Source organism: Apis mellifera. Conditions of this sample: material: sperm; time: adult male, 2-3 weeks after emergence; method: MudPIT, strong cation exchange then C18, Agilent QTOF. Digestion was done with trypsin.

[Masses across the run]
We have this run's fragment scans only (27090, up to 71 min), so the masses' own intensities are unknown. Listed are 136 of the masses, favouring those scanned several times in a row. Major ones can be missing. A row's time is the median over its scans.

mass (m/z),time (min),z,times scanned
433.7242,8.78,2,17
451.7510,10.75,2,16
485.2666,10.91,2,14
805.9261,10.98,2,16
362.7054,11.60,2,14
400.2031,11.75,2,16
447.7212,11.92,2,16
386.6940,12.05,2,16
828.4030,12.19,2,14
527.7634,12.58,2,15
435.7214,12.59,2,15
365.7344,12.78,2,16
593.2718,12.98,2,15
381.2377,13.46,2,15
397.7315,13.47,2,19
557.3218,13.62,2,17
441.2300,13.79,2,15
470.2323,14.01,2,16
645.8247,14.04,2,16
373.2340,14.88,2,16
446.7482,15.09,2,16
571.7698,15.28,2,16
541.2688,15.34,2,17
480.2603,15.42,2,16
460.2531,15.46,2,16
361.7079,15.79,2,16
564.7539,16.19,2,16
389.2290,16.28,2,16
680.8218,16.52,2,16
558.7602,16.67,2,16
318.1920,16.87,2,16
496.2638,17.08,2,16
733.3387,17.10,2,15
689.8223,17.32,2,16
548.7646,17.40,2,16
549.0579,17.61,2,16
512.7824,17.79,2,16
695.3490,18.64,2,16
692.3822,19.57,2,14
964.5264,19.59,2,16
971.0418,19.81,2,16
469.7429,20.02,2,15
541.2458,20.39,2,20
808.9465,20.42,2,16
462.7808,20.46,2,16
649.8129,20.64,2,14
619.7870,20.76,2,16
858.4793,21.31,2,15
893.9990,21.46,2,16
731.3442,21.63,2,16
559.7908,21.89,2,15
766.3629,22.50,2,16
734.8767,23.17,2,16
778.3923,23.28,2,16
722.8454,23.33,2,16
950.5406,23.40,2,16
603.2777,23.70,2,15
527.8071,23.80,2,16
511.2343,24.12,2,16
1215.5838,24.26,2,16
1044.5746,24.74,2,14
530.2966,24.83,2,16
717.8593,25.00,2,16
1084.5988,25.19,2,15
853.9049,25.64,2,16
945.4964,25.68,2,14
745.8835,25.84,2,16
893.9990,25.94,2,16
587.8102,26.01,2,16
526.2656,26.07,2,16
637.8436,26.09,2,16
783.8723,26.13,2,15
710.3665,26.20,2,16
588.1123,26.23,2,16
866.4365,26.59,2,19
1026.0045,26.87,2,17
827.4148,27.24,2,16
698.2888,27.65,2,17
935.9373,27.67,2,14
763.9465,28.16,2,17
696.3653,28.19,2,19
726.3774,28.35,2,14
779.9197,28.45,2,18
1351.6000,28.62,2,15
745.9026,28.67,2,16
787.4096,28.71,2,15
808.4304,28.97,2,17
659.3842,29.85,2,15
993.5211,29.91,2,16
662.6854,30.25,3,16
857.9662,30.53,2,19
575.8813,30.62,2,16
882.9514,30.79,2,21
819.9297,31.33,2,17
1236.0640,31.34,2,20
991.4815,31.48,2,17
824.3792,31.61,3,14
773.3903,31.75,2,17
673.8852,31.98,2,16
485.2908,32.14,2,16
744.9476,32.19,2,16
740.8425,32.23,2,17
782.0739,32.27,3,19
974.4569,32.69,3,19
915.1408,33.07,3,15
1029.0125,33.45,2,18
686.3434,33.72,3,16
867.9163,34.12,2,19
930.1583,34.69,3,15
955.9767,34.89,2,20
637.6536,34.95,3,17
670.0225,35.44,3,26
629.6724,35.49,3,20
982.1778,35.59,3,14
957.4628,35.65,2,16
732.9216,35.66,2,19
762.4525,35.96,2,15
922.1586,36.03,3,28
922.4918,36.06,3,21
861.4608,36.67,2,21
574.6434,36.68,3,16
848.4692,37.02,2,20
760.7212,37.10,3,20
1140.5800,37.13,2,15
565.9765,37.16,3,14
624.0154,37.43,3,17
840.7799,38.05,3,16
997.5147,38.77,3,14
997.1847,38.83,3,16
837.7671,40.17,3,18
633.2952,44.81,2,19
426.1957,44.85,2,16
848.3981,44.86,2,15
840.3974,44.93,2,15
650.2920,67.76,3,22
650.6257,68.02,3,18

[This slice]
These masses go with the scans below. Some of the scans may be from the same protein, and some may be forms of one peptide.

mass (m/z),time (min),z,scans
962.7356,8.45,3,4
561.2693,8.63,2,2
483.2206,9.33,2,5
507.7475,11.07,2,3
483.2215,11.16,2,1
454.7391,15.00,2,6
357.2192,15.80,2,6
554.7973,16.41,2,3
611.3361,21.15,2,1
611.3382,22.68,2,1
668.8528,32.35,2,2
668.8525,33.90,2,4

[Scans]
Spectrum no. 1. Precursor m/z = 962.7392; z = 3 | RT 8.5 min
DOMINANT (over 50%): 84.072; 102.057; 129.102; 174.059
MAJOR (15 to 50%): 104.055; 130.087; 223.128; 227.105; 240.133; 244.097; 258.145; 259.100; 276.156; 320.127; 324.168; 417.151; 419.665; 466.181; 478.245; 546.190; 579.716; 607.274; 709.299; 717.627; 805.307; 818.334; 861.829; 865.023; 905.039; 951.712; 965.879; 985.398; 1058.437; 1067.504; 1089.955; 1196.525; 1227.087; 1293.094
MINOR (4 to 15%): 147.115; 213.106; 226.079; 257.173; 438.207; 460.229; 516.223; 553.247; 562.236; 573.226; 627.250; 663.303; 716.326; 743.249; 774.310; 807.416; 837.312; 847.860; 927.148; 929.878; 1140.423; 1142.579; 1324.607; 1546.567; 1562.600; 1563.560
Candidate sequences: {"(+42.01)-MENEKNEEEEEEKEETTEETTEK": 0.90}
Source protein: Smoothelin-like protein 1 (LOC100578576, A0A7M7MGX2)
Peaks accounted for:
y1: 147.115
y2: 276.156
y4: 478.245
y5: 607.274
y9: 1067.504
y10: 1196.525
y11: 1324.607
y16^2: 985.398
b1: 174.059
b3: 417.151
b4: 546.190
b12: 1562.600
b18^2: 1140.423
y1-H2O: 129.102
y1-NH3: 130.087
y2-H2O: 258.145
y4-H2O: 460.229
y14-NH3^2: 847.860
b9-NH3^2: 579.716
b13-NH3^2: 837.312
b15-H2O^2: 965.879
immonium E: 102.057
immonium M: 104.055

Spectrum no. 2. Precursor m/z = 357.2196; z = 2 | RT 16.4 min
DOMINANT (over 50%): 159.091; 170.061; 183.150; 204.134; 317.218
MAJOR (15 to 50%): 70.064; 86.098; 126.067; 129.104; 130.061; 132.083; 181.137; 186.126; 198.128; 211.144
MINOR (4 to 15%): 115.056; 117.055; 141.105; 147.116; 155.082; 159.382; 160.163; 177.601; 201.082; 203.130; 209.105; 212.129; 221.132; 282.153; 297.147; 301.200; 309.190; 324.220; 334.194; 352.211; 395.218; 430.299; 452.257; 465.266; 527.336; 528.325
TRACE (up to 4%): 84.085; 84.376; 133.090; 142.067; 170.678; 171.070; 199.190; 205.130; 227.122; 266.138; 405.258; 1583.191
Candidate sequences: {"KGLNPGK": 0.95}
Source protein: Succinate dehydrogenase [ubiquinone] iron-sulfur subunit, mitochondrial (LOC551917, A0A7M7L1A5)
Peaks accounted for:
y1: 147.116
y2: 204.134
y5: 528.325
b2: 186.126
y1-H2O: 129.104
b4-H2O^2: 198.128
immonium P: 70.064
immonium L/I: 86.098

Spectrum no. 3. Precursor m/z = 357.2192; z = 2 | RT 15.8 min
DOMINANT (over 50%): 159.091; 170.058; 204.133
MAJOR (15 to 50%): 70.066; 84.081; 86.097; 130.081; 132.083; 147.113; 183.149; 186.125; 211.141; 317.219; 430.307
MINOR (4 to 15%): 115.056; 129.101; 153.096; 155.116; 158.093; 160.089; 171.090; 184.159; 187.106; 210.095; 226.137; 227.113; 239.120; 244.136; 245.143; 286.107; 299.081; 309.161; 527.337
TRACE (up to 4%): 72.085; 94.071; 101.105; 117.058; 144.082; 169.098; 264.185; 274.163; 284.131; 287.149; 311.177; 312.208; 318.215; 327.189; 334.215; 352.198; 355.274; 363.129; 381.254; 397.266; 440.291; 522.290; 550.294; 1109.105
The same precursor as scan 2. Recurring here: scan 2's b2, y1 and y2.
Candidate sequences: {"KGLNPGK": 0.98}
Source protein: Succinate dehydrogenase [ubiquinone] iron-sulfur subunit, mitochondrial (LOC551917, A0A7M7L1A5)
Peaks accounted for:
y1: 147.113
y2: 204.133
b2: 186.125
y1-H2O: 129.101
y2-NH3: 187.106
b2-NH3: 169.098
b6-NH3: 550.294
a1: 101.105
immonium P: 70.066
immonium K-NH3: 84.081
immonium L/I: 86.097

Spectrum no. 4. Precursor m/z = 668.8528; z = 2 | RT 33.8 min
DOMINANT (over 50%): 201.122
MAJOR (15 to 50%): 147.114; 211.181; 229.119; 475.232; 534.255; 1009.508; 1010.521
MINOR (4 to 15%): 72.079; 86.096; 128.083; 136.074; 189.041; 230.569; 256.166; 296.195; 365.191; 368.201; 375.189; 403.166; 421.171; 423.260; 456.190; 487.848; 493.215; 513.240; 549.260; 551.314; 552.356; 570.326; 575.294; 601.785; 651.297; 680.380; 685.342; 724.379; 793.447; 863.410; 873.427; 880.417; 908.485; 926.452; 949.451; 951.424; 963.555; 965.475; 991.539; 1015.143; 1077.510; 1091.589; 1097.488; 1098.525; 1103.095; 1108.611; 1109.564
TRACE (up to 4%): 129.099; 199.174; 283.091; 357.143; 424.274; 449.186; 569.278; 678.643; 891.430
Candidate sequences: {"DLVTDLEQYLK": 0.99}
Source protein: Succinate dehydrogenase [ubiquinone] iron-sulfur subunit, mitochondrial (LOC551917, A0A7M7L1A5)
Peaks accounted for:
y1: 147.114
y3: 423.260
y4: 551.314
y5: 680.380
y6: 793.447
y7: 908.485
y8: 1009.508
y9: 1108.611
b2: 229.119
b9: 1077.510
y7-NH3: 891.430
y8-H2O: 991.539
y9-NH3: 1091.589
a2: 201.122
int(EQY-H2O): 403.166
int(EQY): 421.171
int(LEQY): 534.255
immonium V: 72.079
immonium L/I: 86.096
immonium Y: 136.074
y8 13C: 1010.521

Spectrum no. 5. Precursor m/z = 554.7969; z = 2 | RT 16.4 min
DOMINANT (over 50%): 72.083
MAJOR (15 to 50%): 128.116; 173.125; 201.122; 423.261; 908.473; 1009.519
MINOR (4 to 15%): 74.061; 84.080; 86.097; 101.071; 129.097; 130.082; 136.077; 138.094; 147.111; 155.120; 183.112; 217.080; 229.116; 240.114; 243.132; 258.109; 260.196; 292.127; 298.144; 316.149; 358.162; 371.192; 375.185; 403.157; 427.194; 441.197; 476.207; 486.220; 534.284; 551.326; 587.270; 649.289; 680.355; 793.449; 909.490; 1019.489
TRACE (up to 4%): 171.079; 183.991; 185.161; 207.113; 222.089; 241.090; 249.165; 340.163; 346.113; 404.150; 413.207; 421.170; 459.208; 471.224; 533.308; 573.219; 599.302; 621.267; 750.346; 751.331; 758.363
Compared with scan 4, this peptide measures about 228.11 Da lighter. Shared peaks include that scan's y1, y3, y4, y6, y7 and y8.
Candidate sequences: {"VTDLEQYLK": 0.99}
Source protein: Succinate dehydrogenase [ubiquinone] iron-sulfur subunit, mitochondrial (LOC551917, A0A7M7L1A5)
Peaks accounted for:
y1: 147.111
y2: 260.196
y3: 423.261
y4: 551.326
y5: 680.355
y6: 793.449
y7: 908.473
y8: 1009.519
b2: 201.122
b3: 316.149
y4-H2O: 533.308
y4-NH3: 534.284
b2-H2O: 183.112
b3-H2O: 298.144
a2: 173.125
int(TD): 217.080
int(DL): 229.116
int(LE): 243.132
int(EQ): 258.109
int(QY): 292.127
int(DLE): 358.162
int(LEQ): 371.192
int(EQY-H2O): 403.157
int(EQY): 421.170
int(TDLE): 459.208
int(DLEQ): 486.220
immonium V: 72.083
immonium T: 74.061
immonium K-NH3: 84.080
immonium L/I: 86.097
immonium Q: 101.071
immonium Y: 136.077
y7 13C: 909.490

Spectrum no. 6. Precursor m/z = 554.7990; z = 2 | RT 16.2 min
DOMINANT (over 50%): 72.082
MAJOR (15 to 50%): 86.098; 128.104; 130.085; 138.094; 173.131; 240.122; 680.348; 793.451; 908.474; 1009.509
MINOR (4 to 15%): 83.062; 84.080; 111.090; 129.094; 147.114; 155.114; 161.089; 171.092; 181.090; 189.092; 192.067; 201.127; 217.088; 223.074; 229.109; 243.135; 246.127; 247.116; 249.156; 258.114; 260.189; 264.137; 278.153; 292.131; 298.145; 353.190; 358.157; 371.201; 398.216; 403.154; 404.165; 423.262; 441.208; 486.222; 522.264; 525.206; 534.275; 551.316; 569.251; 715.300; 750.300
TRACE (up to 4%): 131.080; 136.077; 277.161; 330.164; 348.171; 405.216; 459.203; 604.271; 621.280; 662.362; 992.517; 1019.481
The same precursor as scan 5 and at about the same time. Recurring here: scan 5's y1, y2, y3, y4, y5, y6, y7 and y8.
Candidate sequences: {"VTDLEQYLK": 0.99}
Source protein: Succinate dehydrogenase [ubiquinone] iron-sulfur subunit, mitochondrial (LOC551917, A0A7M7L1A5)
Peaks accounted for:
y1: 147.114
y2: 260.189
y3: 423.262
y4: 551.316
y5: 680.348
y6: 793.451
y7: 908.474
y8: 1009.509
b2: 201.127
y1-NH3: 130.085
y4-NH3: 534.275
y5-H2O: 662.362
y8-NH3: 992.517
b3-H2O: 298.145
a2: 173.131
int(LE): 243.135
int(QY-CO): 264.137
int(QY): 292.131
int(TDL): 330.164
int(DLE): 358.157
int(QYL): 405.216
int(TDLE): 459.203
int(DLEQ): 486.222
immonium V: 72.082
immonium K-NH3: 84.080
immonium L/I: 86.098
immonium Y: 136.077

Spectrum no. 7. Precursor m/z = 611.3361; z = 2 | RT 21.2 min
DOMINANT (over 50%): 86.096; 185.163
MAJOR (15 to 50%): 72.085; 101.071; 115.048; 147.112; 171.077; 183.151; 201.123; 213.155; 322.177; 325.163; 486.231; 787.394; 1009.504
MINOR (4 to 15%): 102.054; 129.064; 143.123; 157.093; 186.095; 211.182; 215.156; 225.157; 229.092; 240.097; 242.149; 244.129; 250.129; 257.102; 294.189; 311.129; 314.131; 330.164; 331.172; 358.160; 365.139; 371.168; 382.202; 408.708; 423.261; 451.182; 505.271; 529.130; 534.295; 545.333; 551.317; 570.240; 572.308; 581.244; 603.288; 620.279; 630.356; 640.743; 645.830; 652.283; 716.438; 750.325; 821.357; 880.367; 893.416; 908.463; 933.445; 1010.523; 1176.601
Relative to scan 6, this peptide measures about 113.07 Da heavier. Shared peaks include scan 6's y1, y3, y4, y7 and y8.
Candidate sequences: {"LVTDLEQYLK": 0.99}
Source protein: Succinate dehydrogenase [ubiquinone] iron-sulfur subunit, mitochondrial (LOC551917, A0A7M7L1A5)
Peaks accounted for:
y1: 147.112
y3: 423.261
y4: 551.317
y7: 908.463
y8: 1009.504
y8^2: 505.271
b2: 213.155
y4-NH3: 534.295
a2: 185.163
int(TDL): 330.164
int(DLE): 358.160
immonium L/I: 86.096
immonium Q: 101.071
immonium E: 102.054
y8 13C: 1010.523

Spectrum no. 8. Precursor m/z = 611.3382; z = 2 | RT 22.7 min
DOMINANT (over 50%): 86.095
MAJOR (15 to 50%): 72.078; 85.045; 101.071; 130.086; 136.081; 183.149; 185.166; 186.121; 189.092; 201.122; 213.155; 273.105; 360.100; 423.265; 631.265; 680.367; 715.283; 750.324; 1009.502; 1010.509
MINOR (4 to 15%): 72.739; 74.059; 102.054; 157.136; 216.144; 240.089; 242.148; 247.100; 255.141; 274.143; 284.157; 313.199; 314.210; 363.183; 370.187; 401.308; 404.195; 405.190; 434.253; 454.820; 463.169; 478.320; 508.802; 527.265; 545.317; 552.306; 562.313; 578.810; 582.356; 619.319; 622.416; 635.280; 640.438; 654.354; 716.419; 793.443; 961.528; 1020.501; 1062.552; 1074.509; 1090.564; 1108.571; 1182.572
Same precursor as scan 7, but 2 min later. Recurring here: that scan's b2, y3 and y8.
Candidate sequences: {"LVTDLEQYLK": 0.99}
Source protein: Succinate dehydrogenase [ubiquinone] iron-sulfur subunit, mitochondrial (LOC551917, A0A7M7L1A5)
Peaks accounted for:
y3: 423.265
y5: 680.367
y6: 793.443
y8: 1009.502
y9: 1108.571
b2: 213.155
b3: 314.210
y1-NH3: 130.086
y9-H2O: 1090.564
a2: 185.166
immonium V: 72.078
immonium T: 74.059
immonium L/I: 86.095
immonium Q: 101.071
immonium E: 102.054

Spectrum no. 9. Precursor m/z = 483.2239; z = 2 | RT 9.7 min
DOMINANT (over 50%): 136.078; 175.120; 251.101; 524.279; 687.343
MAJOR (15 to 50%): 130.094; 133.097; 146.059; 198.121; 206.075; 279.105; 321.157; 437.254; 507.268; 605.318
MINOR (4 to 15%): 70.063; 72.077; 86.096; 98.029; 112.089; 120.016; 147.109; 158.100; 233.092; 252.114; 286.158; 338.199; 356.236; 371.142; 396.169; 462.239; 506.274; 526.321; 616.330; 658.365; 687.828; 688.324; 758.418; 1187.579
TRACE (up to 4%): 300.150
Candidate sequences: {"DYYSVYR": 0.99}
Source protein: Succinate dehydrogenase [ubiquinone] iron-sulfur subunit, mitochondrial (LOC551917, A0A7M7L1A5)
Peaks accounted for:
y1: 175.120
y3: 437.254
y4: 524.279
y5: 687.343
b2: 279.105
y2-NH3: 321.157
y4-H2O: 506.274
y4-NH3: 507.268
a2: 251.101
immonium R-NH3: 112.089
immonium Y: 136.078

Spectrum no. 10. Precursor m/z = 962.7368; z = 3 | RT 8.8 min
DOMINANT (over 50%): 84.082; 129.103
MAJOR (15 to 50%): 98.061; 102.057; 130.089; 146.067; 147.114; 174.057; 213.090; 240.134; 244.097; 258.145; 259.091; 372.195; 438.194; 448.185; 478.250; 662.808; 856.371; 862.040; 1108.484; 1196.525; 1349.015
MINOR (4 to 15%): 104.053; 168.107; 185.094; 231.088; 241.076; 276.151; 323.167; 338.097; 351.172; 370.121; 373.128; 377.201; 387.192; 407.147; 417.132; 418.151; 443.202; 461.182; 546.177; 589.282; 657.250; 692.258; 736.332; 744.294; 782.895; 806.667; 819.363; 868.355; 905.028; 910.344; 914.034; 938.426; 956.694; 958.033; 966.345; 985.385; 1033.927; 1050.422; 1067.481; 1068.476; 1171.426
Same precursor as scan 1 and at about the same time. Recurring here: scan 1's b1, b4, y1, y2, y4, y9, y10 and y16^2.
Candidate sequences: {"(+42.01)-MENEKNEEEEEEKEETTEETTEK": 0.99}
Source protein: Smoothelin-like protein 1 (LOC100578576, A0A7M7MGX2)
Peaks accounted for:
y1: 147.114
y2: 276.151
y3: 377.201
y4: 478.250
y6: 736.332
y8: 938.426
y9: 1067.481
y10: 1196.525
y11^2: 662.808
y14^2: 856.371
y16^2: 985.385
y21^3: 862.040
b1: 174.057
b3: 417.132
b4: 546.177
b14^2: 910.344
y1-H2O: 129.103
y1-NH3: 130.089
y2-H2O: 258.145
y5-H2O: 589.282
y7-H2O: 819.363
y9-NH3: 1050.422
b5-NH3: 657.250
b15-NH3^2: 966.345
a1: 146.067
precursor-H2O^3: 956.694
int(ENE): 373.128
int(EETT): 461.182
immonium K-NH3: 84.082
immonium E: 102.057
immonium M: 104.053
y9 13C: 1068.476

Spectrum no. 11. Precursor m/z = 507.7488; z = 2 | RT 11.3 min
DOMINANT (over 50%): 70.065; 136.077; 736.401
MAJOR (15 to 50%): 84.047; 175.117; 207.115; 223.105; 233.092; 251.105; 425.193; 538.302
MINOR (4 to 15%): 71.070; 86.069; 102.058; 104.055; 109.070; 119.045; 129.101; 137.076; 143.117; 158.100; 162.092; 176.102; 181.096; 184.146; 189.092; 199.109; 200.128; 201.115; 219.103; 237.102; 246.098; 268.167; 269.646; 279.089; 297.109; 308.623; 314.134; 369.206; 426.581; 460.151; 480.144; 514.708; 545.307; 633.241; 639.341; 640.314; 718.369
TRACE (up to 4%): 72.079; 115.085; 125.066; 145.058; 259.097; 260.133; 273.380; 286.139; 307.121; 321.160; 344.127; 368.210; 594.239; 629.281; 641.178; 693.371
Candidate sequences: {"YDPTLSYR": 0.99}
Source protein: Succinate dehydrogenase [ubiquinone] iron-sulfur subunit, mitochondrial (LOC551917, A0A7M7L1A5)
Peaks accounted for:
y1: 175.117
y4: 538.302
y4^2: 269.646
y5: 639.341
y6: 736.401
b2: 279.089
y2-NH3: 321.160
y6-H2O: 718.369
a2: 251.105
int(PT-H2O): 181.096
int(PT): 199.109
int(DPT): 314.134
immonium P: 70.065
immonium Y: 136.077
immonium P 13C: 71.070

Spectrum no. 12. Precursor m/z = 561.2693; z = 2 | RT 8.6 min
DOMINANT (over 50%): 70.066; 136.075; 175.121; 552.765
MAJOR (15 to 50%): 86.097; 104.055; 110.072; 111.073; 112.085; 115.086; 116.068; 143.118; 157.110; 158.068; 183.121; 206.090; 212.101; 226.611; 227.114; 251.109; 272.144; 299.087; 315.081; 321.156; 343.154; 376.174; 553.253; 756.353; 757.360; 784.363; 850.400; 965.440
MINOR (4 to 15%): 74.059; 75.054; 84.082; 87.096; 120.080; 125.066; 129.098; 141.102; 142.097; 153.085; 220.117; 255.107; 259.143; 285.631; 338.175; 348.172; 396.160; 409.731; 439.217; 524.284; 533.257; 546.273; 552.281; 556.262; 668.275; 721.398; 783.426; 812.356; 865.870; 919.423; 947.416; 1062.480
Candidate sequences: {"RDYYSVYR": 0.99}
Source protein: Succinate dehydrogenase [ubiquinone] iron-sulfur subunit, mitochondrial (LOC551917, A0A7M7L1A5)
Peaks accounted for:
y1: 175.121
y2: 338.175
y4: 524.284
y6: 850.400
y7: 965.440
b2: 272.144
b5^2: 343.154
b6: 784.363
b7: 947.416
y1-H2O: 157.110
y2-NH3: 321.156
b2-NH3: 255.107
b5-NH3: 668.275
a7: 919.423
precursor-H2O^2: 552.281
precursor-NH3^2: 552.765
immonium R-NH3: 112.085
immonium Y: 136.075

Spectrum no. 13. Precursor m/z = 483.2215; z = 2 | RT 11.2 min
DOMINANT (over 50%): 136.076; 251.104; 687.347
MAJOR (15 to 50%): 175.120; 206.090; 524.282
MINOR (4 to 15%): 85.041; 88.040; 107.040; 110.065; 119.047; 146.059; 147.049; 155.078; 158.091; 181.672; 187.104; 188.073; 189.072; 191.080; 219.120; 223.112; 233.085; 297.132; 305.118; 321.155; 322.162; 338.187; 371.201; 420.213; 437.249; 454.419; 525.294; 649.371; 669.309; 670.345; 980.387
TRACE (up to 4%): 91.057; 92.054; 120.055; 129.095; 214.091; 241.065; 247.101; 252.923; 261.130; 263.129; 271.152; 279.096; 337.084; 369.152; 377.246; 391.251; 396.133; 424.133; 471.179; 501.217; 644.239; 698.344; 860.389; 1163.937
The same precursor as scan 9. Recurring here: that scan's b2, y1, y3, y4 and y5.
Candidate sequences: {"DYYSVYR": 0.99}
Source protein: Succinate dehydrogenase [ubiquinone] iron-sulfur subunit, mitochondrial (LOC551917, A0A7M7L1A5)
Peaks accounted for:
y1: 175.120
y2: 338.187
y3: 437.249
y4: 524.282
y5: 687.347
b2: 279.096
y1-NH3: 158.091
y2-NH3: 321.155
y3-NH3: 420.213
a1: 88.040
a2: 251.104
int(SV): 187.104
immonium Y: 136.076
y4 13C: 525.294

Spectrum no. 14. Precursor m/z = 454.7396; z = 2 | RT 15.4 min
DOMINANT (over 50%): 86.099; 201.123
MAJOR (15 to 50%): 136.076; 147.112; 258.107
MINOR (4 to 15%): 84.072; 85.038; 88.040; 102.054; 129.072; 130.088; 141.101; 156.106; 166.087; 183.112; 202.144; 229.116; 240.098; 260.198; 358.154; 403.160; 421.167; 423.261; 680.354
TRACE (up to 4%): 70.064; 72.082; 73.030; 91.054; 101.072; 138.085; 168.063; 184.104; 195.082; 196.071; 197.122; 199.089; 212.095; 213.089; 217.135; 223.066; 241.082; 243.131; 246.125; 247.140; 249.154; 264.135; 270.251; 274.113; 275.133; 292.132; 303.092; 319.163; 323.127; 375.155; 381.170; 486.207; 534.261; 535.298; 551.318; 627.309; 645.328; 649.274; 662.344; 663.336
Relative to scan 5, the neutral mass is about 200.11 Da lighter. Recurring here: that scan's y1, y2, y3, y4 and y5.
Candidate sequences: {"DLEQYLK": 0.99}
Source protein: Succinate dehydrogenase [ubiquinone] iron-sulfur subunit, mitochondrial (LOC551917, A0A7M7L1A5)
Peaks accounted for:
y1: 147.112
y2: 260.198
y3: 423.261
y4: 551.318
y5: 680.354
b2: 229.116
b3: 358.154
b4: 486.207
b5: 649.274
y1-NH3: 130.088
y5-H2O: 662.344
y5-NH3: 663.336
a1: 88.040
a2: 201.123
int(EQ-H2O): 240.098
int(LE): 243.131
int(EQ): 258.107
int(EQY-H2O): 403.160
int(EQY): 421.167
immonium L/I: 86.099
immonium Q: 101.072
immonium E: 102.054
immonium Y: 136.076

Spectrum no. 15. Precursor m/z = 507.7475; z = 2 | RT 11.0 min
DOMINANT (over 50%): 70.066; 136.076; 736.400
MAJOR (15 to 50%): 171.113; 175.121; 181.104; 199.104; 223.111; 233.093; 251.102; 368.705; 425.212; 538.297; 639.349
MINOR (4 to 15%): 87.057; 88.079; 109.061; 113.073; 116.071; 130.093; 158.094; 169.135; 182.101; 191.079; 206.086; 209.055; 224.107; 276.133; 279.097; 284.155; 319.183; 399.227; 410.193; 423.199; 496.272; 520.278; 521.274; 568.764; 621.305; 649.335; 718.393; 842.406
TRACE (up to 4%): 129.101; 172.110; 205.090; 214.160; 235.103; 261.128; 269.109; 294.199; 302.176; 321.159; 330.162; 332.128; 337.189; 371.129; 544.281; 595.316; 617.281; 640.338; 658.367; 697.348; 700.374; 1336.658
The same precursor as scan 11 and at about the same time. The peaks in common include that scan's b2, y1, y4, y5 and y6.
Candidate sequences: {"YDPTLSYR": 0.99}
Source protein: Succinate dehydrogenase [ubiquinone] iron-sulfur subunit, mitochondrial (LOC551917, A0A7M7L1A5)
Peaks accounted for:
y1: 175.121
y3: 425.212
y4: 538.297
y5: 639.349
y6: 736.400
y6^2: 368.705
b2: 279.097
y1-NH3: 158.094
y2-NH3: 321.159
y4-H2O: 520.278
y4-NH3: 521.274
y6-H2O: 718.393
a2: 251.102
int(PT-CO): 171.113
int(PT): 199.104
int(TLS-H2O): 284.155
int(TLS): 302.176
int(PTLS): 399.227
immonium P: 70.066
immonium Y: 136.076

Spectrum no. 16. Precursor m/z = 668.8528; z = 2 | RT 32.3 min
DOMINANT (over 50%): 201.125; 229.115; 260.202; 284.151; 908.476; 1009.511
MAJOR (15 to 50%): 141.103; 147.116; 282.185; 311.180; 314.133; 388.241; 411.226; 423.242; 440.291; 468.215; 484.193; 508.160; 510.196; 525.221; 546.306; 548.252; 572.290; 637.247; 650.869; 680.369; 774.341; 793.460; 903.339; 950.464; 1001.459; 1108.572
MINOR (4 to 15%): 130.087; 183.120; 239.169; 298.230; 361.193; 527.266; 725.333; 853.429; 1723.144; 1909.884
Same precursor as scan 4. The peaks in common include that scan's b2, y1, y5, y6, y7 and y8.
Candidate sequences: {"DLVTDLEQYLK": 0.99}
Source protein: Succinate dehydrogenase [ubiquinone] iron-sulfur subunit, mitochondrial (LOC551917, A0A7M7L1A5)
Peaks accounted for:
y1: 147.116
y2: 260.202
y5: 680.369
y6: 793.460
y7: 908.476
y8: 1009.511
y9: 1108.572
b2: 229.115
y1-NH3: 130.087
y9-NH3^2: 546.306
b4-H2O: 411.226
a2: 201.125

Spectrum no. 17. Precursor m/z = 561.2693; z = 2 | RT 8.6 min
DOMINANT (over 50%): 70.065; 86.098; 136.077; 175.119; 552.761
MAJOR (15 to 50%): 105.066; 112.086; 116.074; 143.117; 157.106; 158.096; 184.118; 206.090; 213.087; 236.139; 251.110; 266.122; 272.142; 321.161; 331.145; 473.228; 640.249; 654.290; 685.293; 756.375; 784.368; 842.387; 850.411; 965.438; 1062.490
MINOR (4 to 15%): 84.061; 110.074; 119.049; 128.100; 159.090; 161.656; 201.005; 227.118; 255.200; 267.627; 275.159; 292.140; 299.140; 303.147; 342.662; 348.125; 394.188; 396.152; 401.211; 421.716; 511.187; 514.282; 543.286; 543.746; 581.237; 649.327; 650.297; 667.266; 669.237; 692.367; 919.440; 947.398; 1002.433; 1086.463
Same precursor as scan 12 and at about the same time. Shared peaks include that scan's b2, b6, y1, y6 and y7.
Candidate sequences: {"RDYYSVYR": 0.99}
Source protein: Succinate dehydrogenase [ubiquinone] iron-sulfur subunit, mitochondrial (LOC551917, A0A7M7L1A5)
Peaks accounted for:
y1: 175.119
y6: 850.411
y7: 965.438
b2: 272.142
b5: 685.293
b6: 784.368
y1-H2O: 157.106
y1-NH3: 158.096
y2-NH3: 321.161
b4-NH3: 581.237
a6: 756.375
precursor-NH3^2: 552.761
immonium R-NH3: 112.086
immonium Y: 136.077

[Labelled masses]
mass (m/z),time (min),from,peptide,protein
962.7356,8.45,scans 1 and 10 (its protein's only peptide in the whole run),(+42.01)-MENEKNEEEEEEKEETTEETTEK,Smoothelin-like protein 1 (A0A7M7MGX2) (rests on one peptide)
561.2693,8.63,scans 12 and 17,RDYYSVYR,"Succinate dehydrogenase [ubiquinone] iron-sulfur subunit, mitochondrial (A0A7M7L1A5)"
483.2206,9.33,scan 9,DYYSVYR,"Succinate dehydrogenase [ubiquinone] iron-sulfur subunit, mitochondrial (A0A7M7L1A5)"
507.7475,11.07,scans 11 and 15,YDPTLSYR,"Succinate dehydrogenase [ubiquinone] iron-sulfur subunit, mitochondrial (A0A7M7L1A5)"
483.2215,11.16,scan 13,DYYSVYR,"Succinate dehydrogenase [ubiquinone] iron-sulfur subunit, mitochondrial (A0A7M7L1A5)"
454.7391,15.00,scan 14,DLEQYLK,"Succinate dehydrogenase [ubiquinone] iron-sulfur subunit, mitochondrial (A0A7M7L1A5)"
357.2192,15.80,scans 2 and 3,KGLNPGK,"Succinate dehydrogenase [ubiquinone] iron-sulfur subunit, mitochondrial (A0A7M7L1A5)"
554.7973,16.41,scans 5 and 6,VTDLEQYLK,"Succinate dehydrogenase [ubiquinone] iron-sulfur subunit, mitochondrial (A0A7M7L1A5)"
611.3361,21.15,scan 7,LVTDLEQYLK,"Succinate dehydrogenase [ubiquinone] iron-sulfur subunit, mitochondrial (A0A7M7L1A5)"
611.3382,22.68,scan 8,LVTDLEQYLK,"Succinate dehydrogenase [ubiquinone] iron-sulfur subunit, mitochondrial (A0A7M7L1A5)"
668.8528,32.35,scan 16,DLVTDLEQYLK,"Succinate dehydrogenase [ubiquinone] iron-sulfur subunit, mitochondrial (A0A7M7L1A5)"
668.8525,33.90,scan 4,DLVTDLEQYLK,"Succinate dehydrogenase [ubiquinone] iron-sulfur subunit, mitochondrial (A0A7M7L1A5)"

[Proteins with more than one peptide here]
- Scans 2, 3, 4, 5, 6, 7, 8, 9, 11, 12, 13, 14, 15, 16 and 17: 8 peptides of Succinate dehydrogenase [ubiquinone] iron-sulfur subunit, mitochondrial (LOC551917, A0A7M7L1A5). These scans cover residues 124-131, 178-188, 276-283 and 296-302 of its 341 residues.